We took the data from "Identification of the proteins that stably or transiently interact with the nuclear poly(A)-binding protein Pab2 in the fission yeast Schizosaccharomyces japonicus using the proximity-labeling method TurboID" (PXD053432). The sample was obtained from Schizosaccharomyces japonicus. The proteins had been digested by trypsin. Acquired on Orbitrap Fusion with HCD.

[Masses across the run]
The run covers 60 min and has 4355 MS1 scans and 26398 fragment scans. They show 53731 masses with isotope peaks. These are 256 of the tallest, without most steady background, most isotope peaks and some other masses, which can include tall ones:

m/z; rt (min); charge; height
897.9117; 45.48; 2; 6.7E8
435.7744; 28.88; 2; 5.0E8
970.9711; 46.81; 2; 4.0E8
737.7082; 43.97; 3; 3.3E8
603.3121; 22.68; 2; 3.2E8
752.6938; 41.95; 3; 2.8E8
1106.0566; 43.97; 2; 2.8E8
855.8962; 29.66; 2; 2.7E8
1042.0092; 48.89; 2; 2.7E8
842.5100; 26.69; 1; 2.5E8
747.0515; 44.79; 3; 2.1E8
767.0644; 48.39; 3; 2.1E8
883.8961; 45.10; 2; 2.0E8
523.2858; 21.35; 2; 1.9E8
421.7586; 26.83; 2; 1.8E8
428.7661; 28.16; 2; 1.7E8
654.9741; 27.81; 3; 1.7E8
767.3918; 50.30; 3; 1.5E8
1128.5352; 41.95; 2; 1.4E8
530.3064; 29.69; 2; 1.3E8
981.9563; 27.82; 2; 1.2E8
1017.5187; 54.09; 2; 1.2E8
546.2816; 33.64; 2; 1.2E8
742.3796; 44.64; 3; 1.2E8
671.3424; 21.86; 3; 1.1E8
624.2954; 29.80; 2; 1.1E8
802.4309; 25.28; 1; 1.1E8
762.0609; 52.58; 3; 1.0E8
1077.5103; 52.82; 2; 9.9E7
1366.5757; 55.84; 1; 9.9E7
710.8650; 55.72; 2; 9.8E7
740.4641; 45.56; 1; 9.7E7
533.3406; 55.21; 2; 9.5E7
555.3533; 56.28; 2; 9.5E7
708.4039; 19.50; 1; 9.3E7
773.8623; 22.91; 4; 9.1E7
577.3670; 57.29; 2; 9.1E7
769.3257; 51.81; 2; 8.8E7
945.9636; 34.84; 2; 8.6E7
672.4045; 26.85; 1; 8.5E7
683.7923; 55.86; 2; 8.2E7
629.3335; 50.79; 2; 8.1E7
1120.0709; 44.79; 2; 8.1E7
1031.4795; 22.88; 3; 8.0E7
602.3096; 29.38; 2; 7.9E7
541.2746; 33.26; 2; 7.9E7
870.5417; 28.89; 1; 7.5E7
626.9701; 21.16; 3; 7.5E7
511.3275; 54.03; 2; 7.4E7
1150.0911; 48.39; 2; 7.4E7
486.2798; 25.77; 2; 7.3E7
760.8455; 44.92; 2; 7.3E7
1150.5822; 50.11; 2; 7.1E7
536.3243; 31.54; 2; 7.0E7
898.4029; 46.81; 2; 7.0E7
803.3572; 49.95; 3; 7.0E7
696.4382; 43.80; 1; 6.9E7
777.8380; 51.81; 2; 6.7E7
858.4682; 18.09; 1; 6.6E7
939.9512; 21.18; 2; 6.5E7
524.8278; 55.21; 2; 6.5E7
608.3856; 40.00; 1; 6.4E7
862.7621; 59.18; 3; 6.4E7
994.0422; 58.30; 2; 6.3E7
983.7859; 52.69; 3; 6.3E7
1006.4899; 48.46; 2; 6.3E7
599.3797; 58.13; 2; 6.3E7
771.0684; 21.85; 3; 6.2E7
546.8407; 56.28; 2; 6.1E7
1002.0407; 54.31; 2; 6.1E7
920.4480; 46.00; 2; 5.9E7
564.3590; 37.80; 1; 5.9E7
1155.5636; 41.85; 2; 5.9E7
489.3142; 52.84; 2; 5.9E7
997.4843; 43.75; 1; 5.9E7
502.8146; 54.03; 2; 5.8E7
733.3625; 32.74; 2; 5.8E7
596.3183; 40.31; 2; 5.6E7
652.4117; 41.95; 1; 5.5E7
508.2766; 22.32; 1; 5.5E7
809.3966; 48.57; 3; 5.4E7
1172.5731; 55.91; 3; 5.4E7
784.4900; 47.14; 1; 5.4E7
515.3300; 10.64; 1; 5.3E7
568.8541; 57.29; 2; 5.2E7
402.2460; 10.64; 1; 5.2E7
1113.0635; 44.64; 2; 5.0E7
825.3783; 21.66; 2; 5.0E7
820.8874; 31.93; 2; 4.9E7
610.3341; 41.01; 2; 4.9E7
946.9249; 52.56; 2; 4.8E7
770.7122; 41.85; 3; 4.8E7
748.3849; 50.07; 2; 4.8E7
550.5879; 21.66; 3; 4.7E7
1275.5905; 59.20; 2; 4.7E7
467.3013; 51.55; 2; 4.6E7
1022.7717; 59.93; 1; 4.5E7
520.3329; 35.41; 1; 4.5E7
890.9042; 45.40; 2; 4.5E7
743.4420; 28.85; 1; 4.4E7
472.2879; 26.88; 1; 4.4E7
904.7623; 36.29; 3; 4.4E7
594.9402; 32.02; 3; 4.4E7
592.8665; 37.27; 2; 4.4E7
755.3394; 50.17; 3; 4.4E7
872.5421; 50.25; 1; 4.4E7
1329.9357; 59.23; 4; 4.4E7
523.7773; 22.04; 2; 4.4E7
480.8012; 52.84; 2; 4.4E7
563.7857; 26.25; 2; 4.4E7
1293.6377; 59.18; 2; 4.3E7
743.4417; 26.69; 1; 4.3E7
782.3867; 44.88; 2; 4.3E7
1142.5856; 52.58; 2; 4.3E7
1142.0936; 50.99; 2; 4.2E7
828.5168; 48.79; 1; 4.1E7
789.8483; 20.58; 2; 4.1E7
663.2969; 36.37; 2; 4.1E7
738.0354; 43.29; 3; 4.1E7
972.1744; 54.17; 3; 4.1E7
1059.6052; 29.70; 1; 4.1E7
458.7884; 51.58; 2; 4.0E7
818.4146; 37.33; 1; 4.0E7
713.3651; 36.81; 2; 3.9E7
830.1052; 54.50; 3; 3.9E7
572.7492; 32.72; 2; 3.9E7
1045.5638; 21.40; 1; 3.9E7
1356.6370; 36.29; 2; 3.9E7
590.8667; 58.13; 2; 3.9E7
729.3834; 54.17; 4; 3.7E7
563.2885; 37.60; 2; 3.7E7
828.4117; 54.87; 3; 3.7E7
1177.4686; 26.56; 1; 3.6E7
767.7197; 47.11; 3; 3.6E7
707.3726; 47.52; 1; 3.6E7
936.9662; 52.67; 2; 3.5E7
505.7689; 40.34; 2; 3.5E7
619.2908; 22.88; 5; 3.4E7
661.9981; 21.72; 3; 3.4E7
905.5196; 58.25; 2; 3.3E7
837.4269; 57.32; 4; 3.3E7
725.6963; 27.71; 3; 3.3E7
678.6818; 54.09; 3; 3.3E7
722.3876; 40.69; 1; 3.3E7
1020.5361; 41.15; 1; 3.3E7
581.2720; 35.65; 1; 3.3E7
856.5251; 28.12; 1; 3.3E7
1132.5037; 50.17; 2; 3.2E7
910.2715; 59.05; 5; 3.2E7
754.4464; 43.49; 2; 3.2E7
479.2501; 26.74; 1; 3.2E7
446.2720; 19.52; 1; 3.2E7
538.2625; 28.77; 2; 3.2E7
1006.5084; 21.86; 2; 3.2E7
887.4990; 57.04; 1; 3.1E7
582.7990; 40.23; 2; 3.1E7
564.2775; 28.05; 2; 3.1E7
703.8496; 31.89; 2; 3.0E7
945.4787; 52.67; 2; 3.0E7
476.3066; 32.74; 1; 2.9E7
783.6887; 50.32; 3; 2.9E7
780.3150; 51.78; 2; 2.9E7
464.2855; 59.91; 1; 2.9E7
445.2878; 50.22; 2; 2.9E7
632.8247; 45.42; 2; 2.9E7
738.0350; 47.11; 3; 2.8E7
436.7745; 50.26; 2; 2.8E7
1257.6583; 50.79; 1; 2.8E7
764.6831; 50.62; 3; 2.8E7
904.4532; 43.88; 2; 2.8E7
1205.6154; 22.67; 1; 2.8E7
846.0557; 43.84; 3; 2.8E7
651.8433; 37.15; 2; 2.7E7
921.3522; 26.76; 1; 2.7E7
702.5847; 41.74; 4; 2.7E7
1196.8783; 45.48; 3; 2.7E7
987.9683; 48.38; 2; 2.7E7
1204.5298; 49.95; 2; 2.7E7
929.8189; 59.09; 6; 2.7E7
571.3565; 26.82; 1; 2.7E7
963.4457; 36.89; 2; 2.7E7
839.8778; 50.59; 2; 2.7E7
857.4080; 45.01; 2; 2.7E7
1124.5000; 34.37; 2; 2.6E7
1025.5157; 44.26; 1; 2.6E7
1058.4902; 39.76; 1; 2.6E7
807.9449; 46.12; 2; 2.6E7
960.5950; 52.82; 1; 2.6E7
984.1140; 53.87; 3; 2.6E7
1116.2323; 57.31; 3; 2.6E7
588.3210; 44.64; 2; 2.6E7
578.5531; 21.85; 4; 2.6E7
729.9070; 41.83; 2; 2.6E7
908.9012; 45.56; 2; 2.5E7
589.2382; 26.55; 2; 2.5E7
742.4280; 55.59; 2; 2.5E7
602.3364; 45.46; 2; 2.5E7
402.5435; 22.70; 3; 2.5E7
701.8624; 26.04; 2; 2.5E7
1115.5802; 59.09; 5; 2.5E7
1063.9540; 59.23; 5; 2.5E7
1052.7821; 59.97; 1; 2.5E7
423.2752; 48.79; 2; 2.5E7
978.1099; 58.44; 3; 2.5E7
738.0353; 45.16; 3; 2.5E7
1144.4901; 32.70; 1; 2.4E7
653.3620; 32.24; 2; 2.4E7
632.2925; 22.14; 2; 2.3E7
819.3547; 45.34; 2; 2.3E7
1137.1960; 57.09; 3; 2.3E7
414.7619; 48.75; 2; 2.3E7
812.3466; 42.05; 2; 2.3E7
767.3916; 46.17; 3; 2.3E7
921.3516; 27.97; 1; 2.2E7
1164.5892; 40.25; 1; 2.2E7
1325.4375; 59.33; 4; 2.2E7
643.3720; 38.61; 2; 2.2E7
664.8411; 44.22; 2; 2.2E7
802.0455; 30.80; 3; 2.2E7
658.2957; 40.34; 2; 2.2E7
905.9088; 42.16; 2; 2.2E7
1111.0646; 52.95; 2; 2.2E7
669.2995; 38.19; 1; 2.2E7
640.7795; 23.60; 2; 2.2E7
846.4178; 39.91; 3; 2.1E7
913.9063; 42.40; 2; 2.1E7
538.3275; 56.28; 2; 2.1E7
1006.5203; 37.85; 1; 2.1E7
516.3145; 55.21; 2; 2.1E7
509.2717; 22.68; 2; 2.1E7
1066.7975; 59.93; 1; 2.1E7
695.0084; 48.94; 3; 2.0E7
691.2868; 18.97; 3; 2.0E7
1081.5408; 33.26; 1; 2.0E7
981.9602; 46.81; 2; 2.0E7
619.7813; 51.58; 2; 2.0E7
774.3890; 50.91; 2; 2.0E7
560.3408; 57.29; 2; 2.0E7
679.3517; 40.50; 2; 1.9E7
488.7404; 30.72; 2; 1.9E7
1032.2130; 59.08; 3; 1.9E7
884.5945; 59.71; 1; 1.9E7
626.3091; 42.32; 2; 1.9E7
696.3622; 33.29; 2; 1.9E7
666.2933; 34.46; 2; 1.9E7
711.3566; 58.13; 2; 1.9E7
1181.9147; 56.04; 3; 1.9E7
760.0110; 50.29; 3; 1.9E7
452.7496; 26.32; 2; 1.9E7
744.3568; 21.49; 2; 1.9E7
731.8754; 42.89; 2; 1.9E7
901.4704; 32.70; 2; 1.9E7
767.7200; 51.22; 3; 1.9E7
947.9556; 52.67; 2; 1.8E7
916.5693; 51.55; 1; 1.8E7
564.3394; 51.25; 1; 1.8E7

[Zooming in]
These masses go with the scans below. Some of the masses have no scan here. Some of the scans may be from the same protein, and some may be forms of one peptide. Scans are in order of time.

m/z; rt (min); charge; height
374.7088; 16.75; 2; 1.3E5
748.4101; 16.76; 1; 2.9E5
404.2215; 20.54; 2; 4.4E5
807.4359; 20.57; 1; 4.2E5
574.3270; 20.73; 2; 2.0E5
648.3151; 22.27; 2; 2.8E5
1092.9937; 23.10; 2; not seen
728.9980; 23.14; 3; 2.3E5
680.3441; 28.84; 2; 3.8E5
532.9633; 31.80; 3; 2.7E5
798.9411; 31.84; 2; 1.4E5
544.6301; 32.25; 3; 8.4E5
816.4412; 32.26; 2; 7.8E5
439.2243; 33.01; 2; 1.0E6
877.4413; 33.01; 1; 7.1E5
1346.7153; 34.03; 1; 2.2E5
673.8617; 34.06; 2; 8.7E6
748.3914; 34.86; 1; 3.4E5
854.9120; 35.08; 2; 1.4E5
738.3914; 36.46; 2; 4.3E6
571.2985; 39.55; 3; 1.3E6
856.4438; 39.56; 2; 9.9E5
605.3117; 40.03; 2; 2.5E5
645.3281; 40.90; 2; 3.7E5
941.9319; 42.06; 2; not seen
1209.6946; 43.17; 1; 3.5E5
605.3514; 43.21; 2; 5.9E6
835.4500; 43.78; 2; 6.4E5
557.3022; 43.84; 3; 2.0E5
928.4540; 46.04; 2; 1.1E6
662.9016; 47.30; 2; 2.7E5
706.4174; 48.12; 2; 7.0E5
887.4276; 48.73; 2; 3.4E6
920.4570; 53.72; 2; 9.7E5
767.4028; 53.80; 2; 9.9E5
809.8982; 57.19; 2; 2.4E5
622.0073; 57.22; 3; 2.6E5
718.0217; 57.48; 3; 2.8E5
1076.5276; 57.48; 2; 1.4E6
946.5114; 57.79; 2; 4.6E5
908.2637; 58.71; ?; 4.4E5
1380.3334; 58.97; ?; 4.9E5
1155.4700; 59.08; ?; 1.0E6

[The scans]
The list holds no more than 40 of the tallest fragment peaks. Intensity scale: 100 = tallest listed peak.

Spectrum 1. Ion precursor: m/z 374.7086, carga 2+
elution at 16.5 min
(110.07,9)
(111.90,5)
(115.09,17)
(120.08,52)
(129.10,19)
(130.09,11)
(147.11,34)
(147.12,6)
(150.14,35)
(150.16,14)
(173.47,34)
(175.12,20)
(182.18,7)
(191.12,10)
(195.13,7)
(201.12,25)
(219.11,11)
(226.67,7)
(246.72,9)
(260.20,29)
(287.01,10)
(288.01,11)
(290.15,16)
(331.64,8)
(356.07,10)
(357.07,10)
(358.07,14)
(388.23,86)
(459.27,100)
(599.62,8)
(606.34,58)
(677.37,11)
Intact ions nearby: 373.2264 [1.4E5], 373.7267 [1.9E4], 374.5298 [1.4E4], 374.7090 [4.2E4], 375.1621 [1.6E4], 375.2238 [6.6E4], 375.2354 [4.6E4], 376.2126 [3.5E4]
Assignment: AAFAAAAR (0.99)
Labelled peaks:
- 115.09: a2
- 120.08: F immonium
- 175.12: y1
- 191.12: internal AF-CO
- 219.11: internal AF
- 290.15: b3
- 388.23: y4
- 459.27: y5
- 606.34: y6
- 677.37: y7

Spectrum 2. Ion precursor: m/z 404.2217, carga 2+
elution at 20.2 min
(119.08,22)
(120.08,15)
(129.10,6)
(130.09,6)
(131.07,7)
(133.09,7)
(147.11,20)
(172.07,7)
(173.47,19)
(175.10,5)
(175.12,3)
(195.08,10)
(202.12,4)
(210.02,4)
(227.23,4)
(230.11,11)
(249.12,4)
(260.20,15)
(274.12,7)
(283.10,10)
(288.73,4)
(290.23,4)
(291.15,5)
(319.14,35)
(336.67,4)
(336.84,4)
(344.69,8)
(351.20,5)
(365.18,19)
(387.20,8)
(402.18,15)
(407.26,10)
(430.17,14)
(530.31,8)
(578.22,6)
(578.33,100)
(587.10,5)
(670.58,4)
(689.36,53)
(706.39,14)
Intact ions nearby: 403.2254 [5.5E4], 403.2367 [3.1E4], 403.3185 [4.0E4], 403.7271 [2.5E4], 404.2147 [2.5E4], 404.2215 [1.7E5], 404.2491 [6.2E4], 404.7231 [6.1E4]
Assignment: TQGNFLK (0.98)
Labelled peaks:
- 120.08: F immonium
- 129.10: y1-H2O
- 130.09: y1-NH3
- 147.11: y1
- 172.07: internal GN
- 202.12: a2
- 230.11: b2
- 260.20: y2
- 319.14: internal GNF
- 407.26: y3
- 578.33: y5
- 689.36: y6-NH3
- 706.39: y6

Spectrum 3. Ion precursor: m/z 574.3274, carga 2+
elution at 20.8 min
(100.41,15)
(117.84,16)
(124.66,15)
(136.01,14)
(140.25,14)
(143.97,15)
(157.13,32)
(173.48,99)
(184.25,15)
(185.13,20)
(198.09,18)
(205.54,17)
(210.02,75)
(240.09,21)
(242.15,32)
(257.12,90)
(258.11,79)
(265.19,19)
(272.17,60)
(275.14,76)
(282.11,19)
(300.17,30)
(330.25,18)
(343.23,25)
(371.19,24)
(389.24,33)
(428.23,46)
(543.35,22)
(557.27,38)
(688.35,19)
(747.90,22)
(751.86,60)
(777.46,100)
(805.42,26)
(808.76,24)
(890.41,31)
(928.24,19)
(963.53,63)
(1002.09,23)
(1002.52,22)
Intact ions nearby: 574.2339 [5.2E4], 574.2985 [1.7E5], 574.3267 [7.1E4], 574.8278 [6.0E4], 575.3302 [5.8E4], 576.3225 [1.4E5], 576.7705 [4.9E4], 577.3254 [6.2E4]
Assignment: ALGEPHTVPVK (0.95)
Labelled peaks:
- 157.13: a2
- 185.13: b2
- 242.15: b3
- 272.17: y5++
- 343.23: y3
- 371.19: b4
- 389.24: y7++
- 543.35: y5
- 688.35: b7-H2O
- 777.46: y7
- 805.42: b8
- 963.53: y9

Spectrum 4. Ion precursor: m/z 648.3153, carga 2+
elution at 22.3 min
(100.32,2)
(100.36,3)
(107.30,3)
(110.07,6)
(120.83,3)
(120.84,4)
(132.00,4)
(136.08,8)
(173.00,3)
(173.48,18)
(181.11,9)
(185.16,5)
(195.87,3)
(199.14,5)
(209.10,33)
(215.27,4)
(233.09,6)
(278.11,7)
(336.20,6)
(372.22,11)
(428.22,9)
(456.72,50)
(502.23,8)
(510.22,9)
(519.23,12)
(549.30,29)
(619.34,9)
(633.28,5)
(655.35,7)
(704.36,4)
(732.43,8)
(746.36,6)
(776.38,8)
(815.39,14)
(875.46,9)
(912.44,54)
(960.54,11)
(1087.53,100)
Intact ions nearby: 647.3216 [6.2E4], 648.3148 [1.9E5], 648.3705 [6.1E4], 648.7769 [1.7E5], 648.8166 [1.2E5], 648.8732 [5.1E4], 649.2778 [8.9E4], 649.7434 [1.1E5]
Assignment: HAPDVTEEELR (0.65)
Labelled peaks:
- 110.07: H immonium
- 181.11: a2
- 209.10: b2
- 776.38: y6
- 875.46: y7
- 1087.53: y9

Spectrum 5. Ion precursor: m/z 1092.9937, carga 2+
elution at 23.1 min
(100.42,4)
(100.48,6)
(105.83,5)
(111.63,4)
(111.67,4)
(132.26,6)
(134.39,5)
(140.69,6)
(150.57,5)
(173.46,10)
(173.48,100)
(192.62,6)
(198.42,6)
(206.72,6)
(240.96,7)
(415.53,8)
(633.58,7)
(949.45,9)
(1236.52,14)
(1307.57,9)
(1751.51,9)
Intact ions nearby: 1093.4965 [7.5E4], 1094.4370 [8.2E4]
Assignment: GKDVEVSYAPESETGDSAESK (0.60)
Labelled peaks:
- 949.45: b9
- 1236.52: y12
- 1307.57: y13

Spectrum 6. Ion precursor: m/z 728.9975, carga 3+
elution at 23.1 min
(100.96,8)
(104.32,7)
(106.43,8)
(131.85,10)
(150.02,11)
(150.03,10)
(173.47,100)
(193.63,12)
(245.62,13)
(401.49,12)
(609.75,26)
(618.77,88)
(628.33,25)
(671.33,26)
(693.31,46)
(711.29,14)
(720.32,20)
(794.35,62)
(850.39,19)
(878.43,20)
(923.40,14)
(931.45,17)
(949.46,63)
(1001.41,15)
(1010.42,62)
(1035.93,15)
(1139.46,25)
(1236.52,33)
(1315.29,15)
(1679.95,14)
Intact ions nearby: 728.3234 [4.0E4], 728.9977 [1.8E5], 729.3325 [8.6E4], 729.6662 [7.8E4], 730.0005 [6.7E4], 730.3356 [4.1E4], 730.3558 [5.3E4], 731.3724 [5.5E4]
Assignment: GKDVEVSYAPESETGDSAESK (0.90)
Labelled peaks:
- 609.75: y12-H2O++
- 618.77: y12++
- 628.33: b6
- 693.31: y7
- 794.35: y8
- 878.43: b8
- 923.40: y9
- 931.45: b9-H2O
- 949.46: b9
- 1010.42: y10
- 1139.46: y11
- 1236.52: y12

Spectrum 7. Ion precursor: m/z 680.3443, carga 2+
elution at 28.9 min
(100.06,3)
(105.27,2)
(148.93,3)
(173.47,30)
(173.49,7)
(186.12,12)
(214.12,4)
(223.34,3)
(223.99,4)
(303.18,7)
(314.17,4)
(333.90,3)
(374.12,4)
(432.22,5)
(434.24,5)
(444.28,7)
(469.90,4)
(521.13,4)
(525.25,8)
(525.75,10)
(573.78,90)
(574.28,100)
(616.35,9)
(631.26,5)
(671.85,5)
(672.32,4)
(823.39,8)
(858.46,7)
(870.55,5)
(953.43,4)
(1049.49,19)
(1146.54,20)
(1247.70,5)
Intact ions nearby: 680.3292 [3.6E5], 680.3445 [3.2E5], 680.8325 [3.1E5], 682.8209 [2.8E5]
Assignment: DEEKEWVPVTK (0.90)
Labelled peaks:
- 374.12: b3
- 444.28: y4
- 631.26: b5
- 858.46: y7

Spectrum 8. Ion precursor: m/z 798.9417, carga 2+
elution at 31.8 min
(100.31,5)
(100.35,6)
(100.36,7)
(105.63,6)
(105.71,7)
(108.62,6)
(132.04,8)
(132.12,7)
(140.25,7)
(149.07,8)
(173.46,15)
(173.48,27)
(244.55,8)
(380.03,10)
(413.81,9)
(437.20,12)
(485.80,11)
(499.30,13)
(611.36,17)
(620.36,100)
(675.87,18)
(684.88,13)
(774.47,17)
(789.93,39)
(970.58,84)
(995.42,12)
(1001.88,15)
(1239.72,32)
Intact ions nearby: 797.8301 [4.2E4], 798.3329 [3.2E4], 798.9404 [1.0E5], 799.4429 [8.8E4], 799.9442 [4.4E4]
Assignment: EVEPATPVFKPQVR (0.90)
Labelled peaks:
- 437.20: b4-H2O
- 485.80: y8++
- 499.30: y4
- 611.36: y11-H2O++
- 620.36: y11++
- 675.87: y12-H2O++
- 684.88: y12++
- 774.47: y6
- 789.93: p-H2O++
- 970.58: y8
- 1239.72: y11

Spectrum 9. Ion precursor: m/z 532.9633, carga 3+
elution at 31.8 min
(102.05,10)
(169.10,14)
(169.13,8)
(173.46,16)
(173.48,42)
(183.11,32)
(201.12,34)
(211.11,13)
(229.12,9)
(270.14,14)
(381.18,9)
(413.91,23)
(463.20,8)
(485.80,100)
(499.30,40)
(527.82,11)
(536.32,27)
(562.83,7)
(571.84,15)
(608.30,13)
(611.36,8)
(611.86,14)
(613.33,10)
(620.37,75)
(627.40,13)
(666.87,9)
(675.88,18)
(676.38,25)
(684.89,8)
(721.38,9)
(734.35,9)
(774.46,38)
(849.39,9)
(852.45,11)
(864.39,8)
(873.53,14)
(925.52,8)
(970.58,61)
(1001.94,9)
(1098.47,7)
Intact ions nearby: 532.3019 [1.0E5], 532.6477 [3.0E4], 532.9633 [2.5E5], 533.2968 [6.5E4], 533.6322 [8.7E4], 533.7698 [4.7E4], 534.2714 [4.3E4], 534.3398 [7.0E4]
Same neutral mass as scan 8, at another charge and at about the same time. Shared peaks include that scan's y4, y6, y8, y8++, y11++ and y12++.
Assignment: EVEPATPVFKPQVR (0.99)
Labelled peaks:
- 102.05: a1
- 169.10: internal PA
- 201.12: a2
- 211.11: b2-H2O
- 229.12: b2
- 270.14: internal PAT
- 413.91: y11+++
- 485.80: y8++
- 499.30: y4
- 536.32: y9++
- 562.83: y10-H2O++
- 571.84: y10++
- 611.36: y11-H2O++
- 611.86: y11-NH3++
- 620.37: y11++
- 627.40: y5
- 675.88: y12-H2O++
- 676.38: y12-H2O++ 13C
- 684.89: y12++
- 774.46: y6
- 873.53: y7
- 970.58: y8

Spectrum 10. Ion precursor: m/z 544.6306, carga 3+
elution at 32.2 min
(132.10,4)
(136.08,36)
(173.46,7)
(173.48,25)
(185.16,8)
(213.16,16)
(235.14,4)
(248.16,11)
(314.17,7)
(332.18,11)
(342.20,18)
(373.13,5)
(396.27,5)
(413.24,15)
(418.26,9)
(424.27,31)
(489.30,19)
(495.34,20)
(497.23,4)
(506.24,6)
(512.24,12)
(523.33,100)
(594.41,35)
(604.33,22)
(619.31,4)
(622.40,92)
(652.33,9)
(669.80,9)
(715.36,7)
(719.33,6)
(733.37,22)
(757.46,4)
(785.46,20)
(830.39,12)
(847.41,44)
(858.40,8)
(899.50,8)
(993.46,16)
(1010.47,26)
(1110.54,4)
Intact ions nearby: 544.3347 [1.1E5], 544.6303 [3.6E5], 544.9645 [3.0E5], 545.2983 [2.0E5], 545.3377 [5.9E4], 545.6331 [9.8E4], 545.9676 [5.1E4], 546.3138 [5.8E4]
Assignment: RGPLVVYNEDAGITK (0.99)
Labelled peaks:
- 136.08: Y immonium
- 185.16: internal LV-CO
- 213.16: internal LV
- 248.16: y2
- 373.13: internal EDAG
- 396.27: a4
- 418.26: y4
- 424.27: b4
- 489.30: y5
- 495.34: a5
- 497.23: y9-NH3++
- 523.33: b5
- 594.41: a6
- 604.33: y6
- 622.40: b6
- 715.36: y7-H2O
- 733.37: y7
- 757.46: a7
- 785.46: b7
- 830.39: y8-NH3
- 847.41: y8
- 899.50: b8
- 993.46: y9-NH3
- 1010.47: y9

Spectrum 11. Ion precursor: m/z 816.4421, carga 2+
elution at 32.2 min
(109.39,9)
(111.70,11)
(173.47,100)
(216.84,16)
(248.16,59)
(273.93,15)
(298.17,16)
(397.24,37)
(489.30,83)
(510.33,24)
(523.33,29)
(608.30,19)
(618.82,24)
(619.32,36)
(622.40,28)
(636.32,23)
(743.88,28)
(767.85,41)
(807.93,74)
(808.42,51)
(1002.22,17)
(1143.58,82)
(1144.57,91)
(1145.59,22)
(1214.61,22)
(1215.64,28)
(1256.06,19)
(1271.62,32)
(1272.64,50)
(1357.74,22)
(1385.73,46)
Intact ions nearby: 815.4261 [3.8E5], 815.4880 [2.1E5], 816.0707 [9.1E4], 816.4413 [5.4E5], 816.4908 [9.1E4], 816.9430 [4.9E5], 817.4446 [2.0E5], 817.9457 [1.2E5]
Same neutral mass as scan 10, in a different charge state and at about the same time. The peaks in common include that scan's b5, b6, y2 and y5.
Assignment: RGPLVVYNEDAGITK (0.90)
Labelled peaks:
- 248.16: y2
- 489.30: y5
- 523.33: b5
- 622.40: b6
- 636.32: b12++
- 807.93: p-NH3++
- 1143.58: b10
- 1144.57: b10 13C
- 1214.61: b11
- 1271.62: b12

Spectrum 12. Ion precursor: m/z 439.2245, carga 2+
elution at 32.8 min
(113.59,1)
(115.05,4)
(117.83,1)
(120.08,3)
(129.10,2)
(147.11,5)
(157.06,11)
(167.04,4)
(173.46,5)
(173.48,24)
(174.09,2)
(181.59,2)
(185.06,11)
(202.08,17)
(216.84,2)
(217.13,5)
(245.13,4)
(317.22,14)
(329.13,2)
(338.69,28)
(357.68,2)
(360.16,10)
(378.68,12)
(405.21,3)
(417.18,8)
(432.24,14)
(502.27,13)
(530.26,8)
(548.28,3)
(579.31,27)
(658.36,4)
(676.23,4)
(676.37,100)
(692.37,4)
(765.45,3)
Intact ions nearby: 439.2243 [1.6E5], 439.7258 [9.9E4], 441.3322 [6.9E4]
Assignment: SNPFDGLK (0.99)
Labelled peaks:
- 120.08: F immonium
- 129.10: y1-H2O
- 147.11: y1
- 174.09: a2
- 185.06: b2-NH3
- 202.08: b2
- 217.13: internal PF-CO
- 245.13: internal PF
- 317.22: y3
- 338.69: y6++
- 360.16: internal PFD
- 417.18: internal PFDG
- 432.24: y4
- 530.26: internal PFDGL
- 579.31: y5
- 658.36: y6-H2O
- 676.37: y6

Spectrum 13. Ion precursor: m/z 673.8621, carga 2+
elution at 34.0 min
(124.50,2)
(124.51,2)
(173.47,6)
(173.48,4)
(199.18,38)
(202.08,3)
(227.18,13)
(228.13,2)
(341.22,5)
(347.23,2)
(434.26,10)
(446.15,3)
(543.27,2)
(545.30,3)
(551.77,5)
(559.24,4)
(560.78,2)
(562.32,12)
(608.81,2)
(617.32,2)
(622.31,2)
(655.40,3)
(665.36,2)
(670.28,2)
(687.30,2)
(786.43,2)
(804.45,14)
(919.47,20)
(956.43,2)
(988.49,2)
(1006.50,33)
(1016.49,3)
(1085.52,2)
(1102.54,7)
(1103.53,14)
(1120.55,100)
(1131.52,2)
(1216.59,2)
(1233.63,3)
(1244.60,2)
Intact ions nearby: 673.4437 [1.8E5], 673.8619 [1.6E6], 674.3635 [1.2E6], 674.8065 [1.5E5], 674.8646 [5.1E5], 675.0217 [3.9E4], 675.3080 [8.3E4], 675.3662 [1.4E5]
Assignment: LINSDEIQSSIK (0.99)
Labelled peaks:
- 199.18: a2
- 202.08: internal NS
- 227.18: b2
- 228.13: internal IN
- 341.22: b3
- 347.23: y3
- 434.26: y4
- 446.15: internal NSDE
- 545.30: y5-NH3
- 551.77: y10-H2O++
- 560.78: y10++
- 562.32: y5
- 608.81: y11-NH3++
- 617.32: y11++
- 665.36: p-NH3++
- 786.43: y7-H2O
- 804.45: y7
- 919.47: y8
- 988.49: y9-H2O
- 1006.50: y9
- 1102.54: y10-H2O
- 1103.53: y10-NH3
- 1120.55: y10
- 1233.63: y11

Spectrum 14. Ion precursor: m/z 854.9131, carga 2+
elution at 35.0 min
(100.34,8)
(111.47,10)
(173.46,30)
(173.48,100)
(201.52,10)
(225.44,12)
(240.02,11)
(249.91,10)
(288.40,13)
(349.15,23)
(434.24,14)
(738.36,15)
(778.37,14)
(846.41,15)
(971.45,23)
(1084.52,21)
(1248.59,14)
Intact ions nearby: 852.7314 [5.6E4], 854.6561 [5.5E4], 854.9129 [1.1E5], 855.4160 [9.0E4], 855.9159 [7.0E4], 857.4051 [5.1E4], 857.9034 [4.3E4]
Assignment: FSNIYLGHSVEDAEK (0.60)
Labelled peaks:
- 349.15: b3
- 778.37: b7-NH3
- 846.41: p-NH3++
- 971.45: y9
- 1084.52: y10

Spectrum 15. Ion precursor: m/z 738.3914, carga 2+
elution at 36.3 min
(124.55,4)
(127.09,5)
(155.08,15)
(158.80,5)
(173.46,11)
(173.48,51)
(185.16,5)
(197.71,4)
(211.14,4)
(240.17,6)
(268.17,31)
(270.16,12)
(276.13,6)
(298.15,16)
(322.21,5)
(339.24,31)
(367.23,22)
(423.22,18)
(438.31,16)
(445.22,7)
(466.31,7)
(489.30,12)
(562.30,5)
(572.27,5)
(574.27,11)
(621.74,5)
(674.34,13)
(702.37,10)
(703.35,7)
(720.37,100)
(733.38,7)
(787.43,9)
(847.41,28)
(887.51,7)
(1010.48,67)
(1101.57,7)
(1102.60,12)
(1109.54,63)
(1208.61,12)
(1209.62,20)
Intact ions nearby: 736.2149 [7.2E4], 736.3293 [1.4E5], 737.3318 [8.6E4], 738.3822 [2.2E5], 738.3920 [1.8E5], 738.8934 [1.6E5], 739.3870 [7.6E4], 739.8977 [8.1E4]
Relative to scan 11, this peptide measures about 156.10 Da lighter. Shared peaks include that scan's y5. Shifted by that mass: scan 11's b5 to 367.23 (b4 here), b6 to 466.31 (b5 here).
Assignment: GPLVVYNEDAGITK (0.99)
Labelled peaks:
- 127.09: a2
- 155.08: b2
- 211.14: internal PL
- 240.17: a3
- 268.17: b3
- 339.24: a4
- 367.23: b4
- 438.31: a5
- 466.31: b5
- 489.30: y5
- 847.41: y8
- 1010.48: y9
- 1109.54: y10
- 1208.61: y11

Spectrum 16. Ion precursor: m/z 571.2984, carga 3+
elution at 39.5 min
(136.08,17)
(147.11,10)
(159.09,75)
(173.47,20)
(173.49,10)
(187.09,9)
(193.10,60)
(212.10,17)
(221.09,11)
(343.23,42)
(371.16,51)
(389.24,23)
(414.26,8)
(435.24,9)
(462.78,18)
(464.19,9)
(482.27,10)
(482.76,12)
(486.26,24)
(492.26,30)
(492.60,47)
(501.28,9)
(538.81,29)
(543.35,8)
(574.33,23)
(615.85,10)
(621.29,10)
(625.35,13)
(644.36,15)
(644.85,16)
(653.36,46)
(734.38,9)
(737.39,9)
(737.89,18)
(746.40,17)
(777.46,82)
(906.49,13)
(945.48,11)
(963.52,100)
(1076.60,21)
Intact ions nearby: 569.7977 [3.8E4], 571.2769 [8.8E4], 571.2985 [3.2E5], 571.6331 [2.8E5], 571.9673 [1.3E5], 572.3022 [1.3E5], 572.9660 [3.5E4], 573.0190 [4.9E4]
Relative to scan 3, this peptide measures about 564.23 Da heavier. Recurring here: that scan's y3, y5, y7, y7++ and y9.
Assignment: GYWGTALGEPHTVPVK (0.99)
Labelled peaks:
- 136.08: Y immonium
- 147.11: y1
- 159.09: W immonium
- 193.10: a2
- 221.09: b2
- 343.23: y3
- 389.24: y7++
- 435.24: internal PHTV
- 464.19: b4
- 482.27: y9++
- 538.81: y10++
- 543.35: y5
- 574.33: y11++
- 615.85: y12-H2O++
- 644.36: y13-H2O++
- 644.85: y13-NH3++
- 653.36: y13++
- 737.39: y14-H2O++
- 737.89: y14-NH3++
- 746.40: y14++
- 777.46: y7
- 963.52: y9
- 1076.60: y10

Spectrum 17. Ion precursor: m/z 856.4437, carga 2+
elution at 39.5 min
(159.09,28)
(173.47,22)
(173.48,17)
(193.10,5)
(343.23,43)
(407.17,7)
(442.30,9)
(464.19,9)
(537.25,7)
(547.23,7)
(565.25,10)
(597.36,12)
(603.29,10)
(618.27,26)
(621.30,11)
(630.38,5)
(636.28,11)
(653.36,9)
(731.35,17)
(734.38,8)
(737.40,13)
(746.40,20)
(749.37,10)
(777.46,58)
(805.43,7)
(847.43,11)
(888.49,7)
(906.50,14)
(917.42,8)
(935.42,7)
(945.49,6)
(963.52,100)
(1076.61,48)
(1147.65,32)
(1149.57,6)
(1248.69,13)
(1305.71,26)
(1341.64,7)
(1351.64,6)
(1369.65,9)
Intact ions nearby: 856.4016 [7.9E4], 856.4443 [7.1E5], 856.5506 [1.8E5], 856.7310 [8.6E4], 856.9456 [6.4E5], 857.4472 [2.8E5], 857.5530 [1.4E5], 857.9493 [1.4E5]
The same neutral mass as scan 16, in a different charge state and at about the same time. Shared peaks include scan 16's b4, y3, y7, y9, y10, y13++ and y14++.
Assignment: GYWGTALGEPHTVPVK (0.99)
Labelled peaks:
- 159.09: W immonium
- 193.10: a2
- 343.23: y3
- 407.17: b3
- 442.30: y4
- 464.19: b4
- 547.23: b5-H2O
- 565.25: b5
- 618.27: b6-H2O
- 636.28: b6
- 653.36: y13++
- 731.35: b7-H2O
- 737.40: y14-H2O++
- 746.40: y14++
- 749.37: b7
- 777.46: y7
- 847.43: p-H2O++
- 888.49: y8-H2O
- 906.50: y8
- 917.42: b9-H2O
- 935.42: b9
- 963.52: y9
- 1076.61: y10
- 1147.65: y11
- 1248.69: y12
- 1305.71: y13
- 1351.64: b13-H2O
- 1369.65: b13

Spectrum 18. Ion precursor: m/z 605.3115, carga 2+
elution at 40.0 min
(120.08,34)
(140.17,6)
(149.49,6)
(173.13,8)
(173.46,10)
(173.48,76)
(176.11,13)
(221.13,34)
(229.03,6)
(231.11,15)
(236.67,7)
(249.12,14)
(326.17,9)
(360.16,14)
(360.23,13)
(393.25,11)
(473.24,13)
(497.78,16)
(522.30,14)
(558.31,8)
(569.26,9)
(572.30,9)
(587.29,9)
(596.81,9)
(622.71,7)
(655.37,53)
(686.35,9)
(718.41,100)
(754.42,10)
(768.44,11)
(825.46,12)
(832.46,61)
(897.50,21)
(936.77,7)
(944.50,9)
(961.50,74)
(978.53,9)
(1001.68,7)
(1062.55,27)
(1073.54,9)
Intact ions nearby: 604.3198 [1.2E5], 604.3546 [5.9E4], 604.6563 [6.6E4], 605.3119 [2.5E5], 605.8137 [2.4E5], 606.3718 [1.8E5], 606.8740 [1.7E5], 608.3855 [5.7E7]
Assignment: FTENPVEFVK (0.99)
Labelled peaks:
- 120.08: F immonium
- 221.13: a2
- 231.11: b2-H2O
- 249.12: b2
- 326.17: internal PVE
- 360.16: b3-H2O
- 393.25: y3
- 522.30: y4
- 596.81: p-NH3++
- 718.41: y6
- 832.46: y7
- 961.50: y8
- 1062.55: y9

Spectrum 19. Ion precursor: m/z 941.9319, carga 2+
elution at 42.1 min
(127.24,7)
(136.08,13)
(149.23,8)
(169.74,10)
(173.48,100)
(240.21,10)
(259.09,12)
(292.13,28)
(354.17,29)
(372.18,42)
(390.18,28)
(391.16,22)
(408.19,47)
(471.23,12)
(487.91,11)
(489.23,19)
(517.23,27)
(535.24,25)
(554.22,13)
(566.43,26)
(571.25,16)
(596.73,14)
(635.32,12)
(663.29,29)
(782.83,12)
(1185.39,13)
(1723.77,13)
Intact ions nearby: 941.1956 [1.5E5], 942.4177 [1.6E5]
Assignment: not identified

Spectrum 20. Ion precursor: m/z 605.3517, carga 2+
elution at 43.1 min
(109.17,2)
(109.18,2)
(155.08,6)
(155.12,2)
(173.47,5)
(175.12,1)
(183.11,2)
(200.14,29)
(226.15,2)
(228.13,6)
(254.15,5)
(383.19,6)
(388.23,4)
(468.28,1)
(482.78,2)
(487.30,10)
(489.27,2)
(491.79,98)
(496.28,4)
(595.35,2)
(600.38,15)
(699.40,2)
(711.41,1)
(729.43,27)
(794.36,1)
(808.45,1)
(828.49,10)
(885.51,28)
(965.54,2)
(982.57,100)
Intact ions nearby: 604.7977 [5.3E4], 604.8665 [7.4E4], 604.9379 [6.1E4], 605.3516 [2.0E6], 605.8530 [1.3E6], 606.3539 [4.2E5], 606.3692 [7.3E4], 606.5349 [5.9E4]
Assignment: NIPGVELVNVR (0.99)
Labelled peaks:
- 155.08: internal PG
- 175.12: y1
- 200.14: a2
- 228.13: b2
- 254.15: internal PGV
- 383.19: internal PGVE
- 388.23: y3
- 482.78: y9-H2O++
- 487.30: y4
- 491.79: y9++
- 496.28: internal PGVEL
- 595.35: internal PGVELV
- 600.38: y5
- 711.41: y6-H2O
- 729.43: y6
- 828.49: y7
- 885.51: y8
- 965.54: y9-NH3
- 982.57: y9

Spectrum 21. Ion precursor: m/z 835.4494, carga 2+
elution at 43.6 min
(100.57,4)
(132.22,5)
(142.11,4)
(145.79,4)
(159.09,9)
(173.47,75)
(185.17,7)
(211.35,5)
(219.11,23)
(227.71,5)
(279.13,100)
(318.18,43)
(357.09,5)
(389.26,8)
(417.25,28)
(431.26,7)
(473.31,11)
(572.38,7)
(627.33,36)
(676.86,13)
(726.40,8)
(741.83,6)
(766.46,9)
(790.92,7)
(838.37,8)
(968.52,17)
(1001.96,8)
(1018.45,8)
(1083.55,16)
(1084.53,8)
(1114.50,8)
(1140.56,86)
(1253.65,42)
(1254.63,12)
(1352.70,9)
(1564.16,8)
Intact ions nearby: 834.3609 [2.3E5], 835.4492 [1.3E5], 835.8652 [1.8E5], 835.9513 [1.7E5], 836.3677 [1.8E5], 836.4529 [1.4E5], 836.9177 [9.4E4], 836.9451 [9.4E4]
Assignment: AFVVIGDSDGHVGLGVK (0.99)
Labelled peaks:
- 219.11: b2
- 318.18: b3
- 389.26: a4
- 417.25: b4
- 473.31: y5
- 572.38: y6
- 627.33: y13++
- 676.86: y14++
- 726.40: y15++
- 766.46: y8
- 790.92: y16-H2O++
- 968.52: y10
- 1083.55: y11
- 1140.56: y12
- 1253.65: y13
- 1254.63: b13
- 1352.70: y14

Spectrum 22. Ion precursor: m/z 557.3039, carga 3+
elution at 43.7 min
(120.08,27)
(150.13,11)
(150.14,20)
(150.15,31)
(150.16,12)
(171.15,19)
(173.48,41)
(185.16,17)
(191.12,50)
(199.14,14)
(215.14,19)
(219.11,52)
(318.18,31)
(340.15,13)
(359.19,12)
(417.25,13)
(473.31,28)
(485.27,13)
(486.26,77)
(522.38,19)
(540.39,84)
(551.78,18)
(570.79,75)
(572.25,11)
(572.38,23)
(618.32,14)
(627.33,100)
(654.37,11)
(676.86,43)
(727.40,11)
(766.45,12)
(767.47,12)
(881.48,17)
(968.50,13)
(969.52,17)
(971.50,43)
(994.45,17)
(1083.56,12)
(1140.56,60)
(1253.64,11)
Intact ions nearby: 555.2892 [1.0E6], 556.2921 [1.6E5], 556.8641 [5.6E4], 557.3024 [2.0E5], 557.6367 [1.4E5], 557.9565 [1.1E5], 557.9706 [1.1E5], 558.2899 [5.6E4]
Same neutral mass as scan 21, in a different charge state and at about the same time. The peaks in common include scan 21's y6, y8, y10, y11, y12, y13, y13++ and y14++.
Assignment: AFVVIGDSDGHVGLGVK (0.99)
Labelled peaks:
- 120.08: F immonium
- 171.15: internal VV-CO
- 191.12: a2
- 199.14: internal VV
- 219.11: b2
- 318.18: b3
- 417.25: b4
- 473.31: y5
- 570.79: y12++
- 572.38: y6
- 618.32: y13-H2O++
- 627.33: y13++
- 676.86: y14++
- 766.45: y8
- 881.48: y9
- 968.50: y10
- 1083.56: y11
- 1140.56: y12
- 1253.64: y13

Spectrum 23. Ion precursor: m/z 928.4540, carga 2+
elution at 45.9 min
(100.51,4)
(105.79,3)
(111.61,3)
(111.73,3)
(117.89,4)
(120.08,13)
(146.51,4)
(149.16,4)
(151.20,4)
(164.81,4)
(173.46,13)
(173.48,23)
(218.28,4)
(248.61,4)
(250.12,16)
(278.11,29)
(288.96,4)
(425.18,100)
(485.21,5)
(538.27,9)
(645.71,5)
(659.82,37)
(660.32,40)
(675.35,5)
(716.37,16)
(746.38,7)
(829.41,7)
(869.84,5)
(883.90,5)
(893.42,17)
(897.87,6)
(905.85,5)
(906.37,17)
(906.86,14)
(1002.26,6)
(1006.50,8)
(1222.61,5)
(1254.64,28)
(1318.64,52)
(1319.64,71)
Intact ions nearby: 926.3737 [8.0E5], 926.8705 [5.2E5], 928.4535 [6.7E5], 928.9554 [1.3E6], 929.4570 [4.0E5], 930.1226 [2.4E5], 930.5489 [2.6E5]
Assignment: NYFLPTNIM(+15.99)ANADVTR (0.90)
Labelled peaks:
- 120.08: F immonium
- 250.12: a2
- 278.11: b2
- 425.18: b3
- 538.27: b4
- 659.82: y12++
- 660.32: y12++ 13C
- 675.35: y6
- 716.37: y13++
- 746.38: y7
- 829.41: y8-CH4SO
- 893.42: y8
- 1006.50: y9
- 1254.64: y12-CH4SO
- 1318.64: y12
- 1319.64: y12 13C

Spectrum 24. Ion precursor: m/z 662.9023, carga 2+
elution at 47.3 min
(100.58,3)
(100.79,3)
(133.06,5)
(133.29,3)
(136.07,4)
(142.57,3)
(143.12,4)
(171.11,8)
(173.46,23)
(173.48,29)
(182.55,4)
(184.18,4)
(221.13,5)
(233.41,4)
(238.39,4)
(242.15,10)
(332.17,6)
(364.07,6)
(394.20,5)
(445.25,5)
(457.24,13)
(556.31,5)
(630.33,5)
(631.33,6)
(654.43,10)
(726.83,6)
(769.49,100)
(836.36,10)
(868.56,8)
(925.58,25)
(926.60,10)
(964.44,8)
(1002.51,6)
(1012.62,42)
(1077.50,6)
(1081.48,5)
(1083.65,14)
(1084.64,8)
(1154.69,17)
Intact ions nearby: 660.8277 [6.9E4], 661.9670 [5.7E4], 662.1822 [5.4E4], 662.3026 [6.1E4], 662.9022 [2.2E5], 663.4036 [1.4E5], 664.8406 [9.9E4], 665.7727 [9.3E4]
Assignment: AVAASGVPSLLLAR (0.90)
Labelled peaks:
- 143.12: a2
- 171.11: b2
- 242.15: b3
- 457.24: b6
- 556.31: b7
- 654.43: y6-H2O
- 769.49: y7
- 868.56: y8
- 925.58: y9
- 1012.62: y10
- 1083.65: y11
- 1154.69: y12

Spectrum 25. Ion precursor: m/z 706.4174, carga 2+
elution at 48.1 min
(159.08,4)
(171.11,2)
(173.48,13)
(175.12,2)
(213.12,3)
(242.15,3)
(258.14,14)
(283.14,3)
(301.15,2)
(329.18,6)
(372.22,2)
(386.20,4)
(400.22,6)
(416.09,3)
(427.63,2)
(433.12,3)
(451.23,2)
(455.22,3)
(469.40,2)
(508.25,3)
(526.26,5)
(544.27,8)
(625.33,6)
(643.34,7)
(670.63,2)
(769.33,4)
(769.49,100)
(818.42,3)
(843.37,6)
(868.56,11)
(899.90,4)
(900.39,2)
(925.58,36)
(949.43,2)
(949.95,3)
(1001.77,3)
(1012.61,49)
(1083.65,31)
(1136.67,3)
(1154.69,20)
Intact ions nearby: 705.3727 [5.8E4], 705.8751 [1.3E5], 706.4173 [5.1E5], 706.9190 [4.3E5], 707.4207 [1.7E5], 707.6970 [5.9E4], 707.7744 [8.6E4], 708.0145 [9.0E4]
Compared with scan 24, the neutral mass is about 87.03 Da heavier. Recurring here: that scan's y7, y8, y9, y10, y11 and y12. Shifted by that mass: scan 24's b2 to 258.14 (b3 here), b3 to 329.18 (b4 here), b6 to 544.27 (b7 here), b7 to 643.34 (b8 here).
Assignment: SAVAASGVPSLLLAR (0.99)
Labelled peaks:
- 159.08: b2
- 171.11: internal AV
- 175.12: y1
- 242.15: internal AVA
- 258.14: b3
- 329.18: b4
- 372.22: a5
- 400.22: b5
- 526.26: b7-H2O
- 544.27: b7
- 625.33: b8-H2O
- 643.34: b8
- 769.49: y7
- 868.56: y8
- 925.58: y9
- 1012.61: y10
- 1083.65: y11
- 1136.67: y12-H2O
- 1154.69: y12

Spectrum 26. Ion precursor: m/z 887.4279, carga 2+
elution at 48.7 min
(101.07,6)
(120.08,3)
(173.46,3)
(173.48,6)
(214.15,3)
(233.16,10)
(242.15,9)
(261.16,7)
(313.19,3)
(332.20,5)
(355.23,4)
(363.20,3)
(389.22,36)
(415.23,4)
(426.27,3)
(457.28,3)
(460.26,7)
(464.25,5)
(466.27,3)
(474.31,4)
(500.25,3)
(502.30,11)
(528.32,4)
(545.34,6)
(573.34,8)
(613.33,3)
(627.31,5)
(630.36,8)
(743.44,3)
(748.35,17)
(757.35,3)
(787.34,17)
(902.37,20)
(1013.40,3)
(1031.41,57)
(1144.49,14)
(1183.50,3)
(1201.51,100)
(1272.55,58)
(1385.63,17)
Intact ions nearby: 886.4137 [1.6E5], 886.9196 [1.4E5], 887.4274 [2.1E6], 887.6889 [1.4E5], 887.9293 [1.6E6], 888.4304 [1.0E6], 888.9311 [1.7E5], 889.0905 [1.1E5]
Assignment: FLQLAGIEDC(+57.02)YTTSR (0.99)
Labelled peaks:
- 101.07: Q immonium
- 120.08: F immonium
- 214.15: internal LQ-CO
- 233.16: a2
- 242.15: internal LQ
- 261.16: b2
- 313.19: internal QLA
- 355.23: internal LQL
- 363.20: y3
- 389.22: b3
- 426.27: internal LQLA
- 464.25: y4
- 474.31: a4
- 502.30: b4
- 545.34: a5
- 573.34: b5
- 613.33: b6-NH3
- 627.31: y5
- 630.36: b6
- 743.44: b7
- 748.35: y13-H2O++
- 757.35: y13++
- 787.34: y6
- 902.37: y7
- 1013.40: y8-H2O
- 1031.41: y8
- 1144.49: y9
- 1183.50: y10-H2O
- 1201.51: y10
- 1272.55: y11
- 1385.63: y12

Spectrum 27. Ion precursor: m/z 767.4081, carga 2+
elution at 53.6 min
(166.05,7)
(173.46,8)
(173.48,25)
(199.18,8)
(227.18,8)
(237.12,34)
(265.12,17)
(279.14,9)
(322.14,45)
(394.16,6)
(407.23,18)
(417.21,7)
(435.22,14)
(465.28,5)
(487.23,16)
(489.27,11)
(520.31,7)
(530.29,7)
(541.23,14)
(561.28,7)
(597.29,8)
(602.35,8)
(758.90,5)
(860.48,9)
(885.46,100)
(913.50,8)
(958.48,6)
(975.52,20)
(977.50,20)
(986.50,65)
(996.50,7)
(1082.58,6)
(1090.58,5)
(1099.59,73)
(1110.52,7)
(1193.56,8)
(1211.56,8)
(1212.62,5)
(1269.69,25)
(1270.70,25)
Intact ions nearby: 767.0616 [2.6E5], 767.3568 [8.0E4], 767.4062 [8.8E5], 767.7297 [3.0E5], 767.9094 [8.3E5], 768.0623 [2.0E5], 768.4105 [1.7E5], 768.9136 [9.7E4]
Assignment: TYGILTPNLWAER (0.99)
Labelled peaks:
- 199.18: internal IL-CO
- 227.18: internal IL
- 237.12: a2
- 265.12: b2
- 322.14: b3
- 407.23: a4
- 417.21: b4-H2O
- 435.22: b4
- 530.29: b5-H2O
- 561.28: y4
- 885.46: y7
- 986.50: y8
- 1099.59: y9
- 1269.69: y11
- 1270.70: y11 13C

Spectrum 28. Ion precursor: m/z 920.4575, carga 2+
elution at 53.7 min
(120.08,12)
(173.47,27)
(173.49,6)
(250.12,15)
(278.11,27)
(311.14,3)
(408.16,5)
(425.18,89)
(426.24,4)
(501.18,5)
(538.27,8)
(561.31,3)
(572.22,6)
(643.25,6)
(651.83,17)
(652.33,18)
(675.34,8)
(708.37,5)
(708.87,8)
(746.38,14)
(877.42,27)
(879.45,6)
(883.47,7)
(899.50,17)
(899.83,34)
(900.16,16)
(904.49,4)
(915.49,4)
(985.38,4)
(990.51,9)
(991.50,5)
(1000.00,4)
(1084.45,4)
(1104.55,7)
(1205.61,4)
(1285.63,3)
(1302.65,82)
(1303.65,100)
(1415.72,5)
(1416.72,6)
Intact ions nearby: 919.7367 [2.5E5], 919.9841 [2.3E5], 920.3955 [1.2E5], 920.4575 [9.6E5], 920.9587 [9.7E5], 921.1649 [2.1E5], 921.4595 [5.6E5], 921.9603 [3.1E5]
Against scan 23, the neutral mass is about 15.99 Da lighter. The peaks in common include that scan's b2, b3, b4, y6 and y7. Shifted by that mass, divided by the ion's charge: that scan's y8 to 877.42, y9 to 990.51, y12 to 1302.65, y12++ to 651.83, y13++ to 708.37.
Assignment: NYFLPTNIMANADVTR (0.99)
Labelled peaks:
- 120.08: F immonium
- 250.12: a2
- 278.11: b2
- 311.14: internal YF
- 408.16: b3-NH3
- 425.18: b3
- 426.24: internal LPTN
- 538.27: b4
- 561.31: y5
- 651.83: y12++
- 652.33: y12++ 13C
- 675.34: y6
- 708.37: y13++
- 708.87: y13++ 13C
- 746.38: y7
- 877.42: y8
- 990.51: y9
- 1104.55: y10
- 1205.61: y11
- 1285.63: y12-NH3
- 1302.65: y12
- 1303.65: y12 13C
- 1415.72: y13
- 1416.72: y13 13C

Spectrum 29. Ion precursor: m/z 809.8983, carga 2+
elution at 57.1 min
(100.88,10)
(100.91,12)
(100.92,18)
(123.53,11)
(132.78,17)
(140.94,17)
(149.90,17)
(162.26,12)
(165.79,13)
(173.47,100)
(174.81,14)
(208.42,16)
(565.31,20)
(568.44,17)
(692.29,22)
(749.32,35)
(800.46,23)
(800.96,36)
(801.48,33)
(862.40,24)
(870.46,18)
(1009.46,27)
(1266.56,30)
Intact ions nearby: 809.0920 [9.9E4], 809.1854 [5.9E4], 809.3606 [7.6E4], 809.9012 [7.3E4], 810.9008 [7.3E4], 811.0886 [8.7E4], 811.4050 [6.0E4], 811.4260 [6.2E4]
Assignment: GPVVEQFLGDWESR (0.90)
Labelled peaks:
- 692.29: y5
- 749.32: y6
- 862.40: y7
- 870.46: b8
- 1009.46: y8
- 1266.56: y10

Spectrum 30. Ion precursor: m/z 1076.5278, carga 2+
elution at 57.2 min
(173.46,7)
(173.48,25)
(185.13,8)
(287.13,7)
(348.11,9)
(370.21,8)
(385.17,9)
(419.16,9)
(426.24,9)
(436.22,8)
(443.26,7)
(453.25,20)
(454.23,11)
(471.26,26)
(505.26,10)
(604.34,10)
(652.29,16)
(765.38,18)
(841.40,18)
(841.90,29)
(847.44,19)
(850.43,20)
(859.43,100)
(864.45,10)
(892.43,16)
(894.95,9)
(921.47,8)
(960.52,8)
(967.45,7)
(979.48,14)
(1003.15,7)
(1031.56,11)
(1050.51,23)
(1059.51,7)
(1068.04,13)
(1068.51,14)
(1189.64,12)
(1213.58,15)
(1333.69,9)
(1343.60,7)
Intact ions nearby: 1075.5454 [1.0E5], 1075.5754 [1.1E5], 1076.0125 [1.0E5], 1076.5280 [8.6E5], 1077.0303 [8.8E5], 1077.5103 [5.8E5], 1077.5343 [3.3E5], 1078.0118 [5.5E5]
Assignment: ALGQTPIEEYADVLM(+15.99)QTEK (0.99)
Labelled peaks:
- 185.13: b2
- 287.13: internal GQT
- 370.21: b4
- 443.26: a5
- 453.25: b5-H2O
- 454.23: b5-NH3
- 471.26: b5
- 505.26: y4
- 652.29: y5
- 765.38: y6
- 841.40: y14++
- 841.90: y14++ 13C
- 864.45: y7
- 921.47: b9-H2O
- 979.48: y8
- 1050.51: y9
- 1213.58: y10
Likely co-fragmented peptide: YDSAPATDGSGTALGWTVAWK (2+, m/z 1077.51): y5 604.34, y7 847.44, y8 960.52, y11 1189.64, y13 1333.69

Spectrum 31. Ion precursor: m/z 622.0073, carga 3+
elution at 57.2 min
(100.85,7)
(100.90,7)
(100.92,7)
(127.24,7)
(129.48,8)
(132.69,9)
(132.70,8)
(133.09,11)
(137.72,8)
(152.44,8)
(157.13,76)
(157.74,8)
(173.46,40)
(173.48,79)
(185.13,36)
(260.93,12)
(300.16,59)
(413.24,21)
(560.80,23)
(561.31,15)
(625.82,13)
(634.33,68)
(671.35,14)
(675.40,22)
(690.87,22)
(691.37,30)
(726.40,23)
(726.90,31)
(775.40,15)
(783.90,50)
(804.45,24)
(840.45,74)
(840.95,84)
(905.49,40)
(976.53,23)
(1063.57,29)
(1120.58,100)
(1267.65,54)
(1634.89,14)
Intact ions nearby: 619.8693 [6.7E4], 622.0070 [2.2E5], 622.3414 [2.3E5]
Assignment: ALLDALFGSATEASELKK (0.99)
Labelled peaks:
- 157.13: a2
- 185.13: b2
- 300.16: internal LDA
- 413.24: b4
- 560.80: y11++
- 625.82: y12-NH3++
- 634.33: y12++
- 675.40: y6
- 690.87: y13++
- 691.37: y13++ 13C
- 726.40: y14++
- 726.90: y14++ 13C
- 783.90: y15++
- 804.45: y7
- 840.45: y16++
- 840.95: y16++ 13C
- 905.49: y8
- 976.53: y9
- 1063.57: y10
- 1120.58: y11
- 1267.65: y12

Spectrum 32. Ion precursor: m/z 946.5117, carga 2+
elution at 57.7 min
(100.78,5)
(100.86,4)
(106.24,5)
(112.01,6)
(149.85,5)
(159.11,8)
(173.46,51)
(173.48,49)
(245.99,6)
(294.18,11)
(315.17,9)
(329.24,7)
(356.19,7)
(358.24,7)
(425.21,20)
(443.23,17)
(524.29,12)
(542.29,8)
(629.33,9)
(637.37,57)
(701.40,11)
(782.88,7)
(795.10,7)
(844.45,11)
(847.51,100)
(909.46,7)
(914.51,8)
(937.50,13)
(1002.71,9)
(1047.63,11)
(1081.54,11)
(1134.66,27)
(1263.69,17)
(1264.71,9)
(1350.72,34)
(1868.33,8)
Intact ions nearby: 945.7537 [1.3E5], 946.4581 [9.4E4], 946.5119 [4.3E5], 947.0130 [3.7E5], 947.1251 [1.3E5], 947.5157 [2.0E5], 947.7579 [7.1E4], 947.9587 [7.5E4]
Assignment: SVQGAVSESTVPLPFVFK (0.99)
Labelled peaks:
- 159.11: a2
- 294.18: y2
- 315.17: b3
- 425.21: b5-H2O
- 443.23: b5
- 524.29: b6-H2O
- 542.29: b6
- 629.33: b7
- 637.37: y5
- 701.40: internal PLPFVF
- 844.45: y16-H2O++
- 847.51: y7
- 937.50: p-H2O++
- 1047.63: y9
- 1134.66: y10
- 1263.69: y11
- 1350.72: y12

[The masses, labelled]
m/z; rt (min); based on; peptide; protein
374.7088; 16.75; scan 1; AAFAAAAR; rps2
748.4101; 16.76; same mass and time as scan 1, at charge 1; AAFAAAAR; rps2
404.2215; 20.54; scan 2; TQGNFLK; rps2
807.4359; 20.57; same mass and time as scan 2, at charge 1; TQGNFLK; rps2
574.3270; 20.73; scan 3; ALGEPHTVPVK; rps2
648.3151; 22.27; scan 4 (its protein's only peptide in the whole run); HAPDVTEEELR (uncertain); ctr1, if the peptide is right (rests on one peptide)
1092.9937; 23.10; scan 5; GKDVEVSYAPESETGDSAESK (uncertain); cnx1, if the peptide is right
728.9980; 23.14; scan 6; GKDVEVSYAPESETGDSAESK; cnx1
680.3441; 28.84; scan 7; DEEKEWVPVTK; rps2
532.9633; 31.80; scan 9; EVEPATPVFKPQVR; ATP-dependent DNA helicase Rhp16b (B6K618)
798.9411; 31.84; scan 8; EVEPATPVFKPQVR; ATP-dependent DNA helicase Rhp16b (B6K618)
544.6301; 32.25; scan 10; RGPLVVYNEDAGITK; rpl4
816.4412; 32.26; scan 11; RGPLVVYNEDAGITK; rpl4
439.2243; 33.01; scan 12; SNPFDGLK; ATP-dependent DNA helicase Rhp16b (B6K618)
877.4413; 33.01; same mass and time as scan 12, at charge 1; SNPFDGLK; ATP-dependent DNA helicase Rhp16b (B6K618)
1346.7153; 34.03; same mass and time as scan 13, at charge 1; LINSDEIQSSIK; rpl4
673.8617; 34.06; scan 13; LINSDEIQSSIK; rpl4
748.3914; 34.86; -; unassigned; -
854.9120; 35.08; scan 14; FSNIYLGHSVEDAEK (uncertain); cnx1, if the peptide is right
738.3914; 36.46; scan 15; GPLVVYNEDAGITK; rpl4
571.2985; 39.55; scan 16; GYWGTALGEPHTVPVK; rps2
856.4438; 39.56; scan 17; GYWGTALGEPHTVPVK; rps2
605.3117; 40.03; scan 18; FTENPVEFVK; cnx1
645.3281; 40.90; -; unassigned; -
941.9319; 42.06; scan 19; unassigned; -
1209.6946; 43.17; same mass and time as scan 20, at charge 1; NIPGVELVNVR; rpl4
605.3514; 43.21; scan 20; NIPGVELVNVR; rpl4
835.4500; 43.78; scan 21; AFVVIGDSDGHVGLGVK; rps2
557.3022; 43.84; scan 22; AFVVIGDSDGHVGLGVK; rps2
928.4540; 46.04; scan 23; NYFLPTNIM(+15.99)ANADVTR; rpl4
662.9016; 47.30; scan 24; AVAASGVPSLLLAR; rpl4
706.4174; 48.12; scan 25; SAVAASGVPSLLLAR; rpl4
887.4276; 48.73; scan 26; FLQLAGIEDC(+57.02)YTTSR; rps2
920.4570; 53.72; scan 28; NYFLPTNIMANADVTR; rpl4
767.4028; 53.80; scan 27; TYGILTPNLWAER; rps2
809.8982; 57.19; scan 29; GPVVEQFLGDWESR; cnx1
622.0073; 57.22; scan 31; ALLDALFGSATEASELKK; rpl4
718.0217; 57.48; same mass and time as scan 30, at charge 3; ALGQTPIEEYADVLM(+15.99)QTEK; rps2
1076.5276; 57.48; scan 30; ALGQTPIEEYADVLM(+15.99)QTEK; rps2
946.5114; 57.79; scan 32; SVQGAVSESTVPLPFVFK; rpl4
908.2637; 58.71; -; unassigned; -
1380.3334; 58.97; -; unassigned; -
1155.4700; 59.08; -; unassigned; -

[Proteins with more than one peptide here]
- Scans 1, 2, 3, 7, 16, 17, 21, 22, 26, 27 and 30: 9 peptides of Small ribosomal subunit protein uS5 (rps2, B6K6X5). These scans cover residues 25-35, 95-111, 137-152, 182-196 and 201-247 of its 249 residues.
- Scans 6, 18 and 29: 3 peptides of Calnexin Cnx1 (cnx1, B6K0X6). These scans cover residues 40-53, 458-467 and 543-563 of its 567 residues. Scans 5 and 14 may belong here too.
- Scans 8, 9 and 12: 2 peptides of ATP-dependent DNA helicase Rhp16b (rhp1602, B6K618). These scans cover residues 32-39 and 98-111 of its 850 residues.
- Scans 10, 11, 13, 15, 20, 23, 24, 25, 28, 31 and 32: 9 peptides of 60S ribosomal protein L2 (rpl4, T0TB34). These scans cover residues 12-29, 126-140, 205-219, 223-233 and 258-303 of its 363 residues.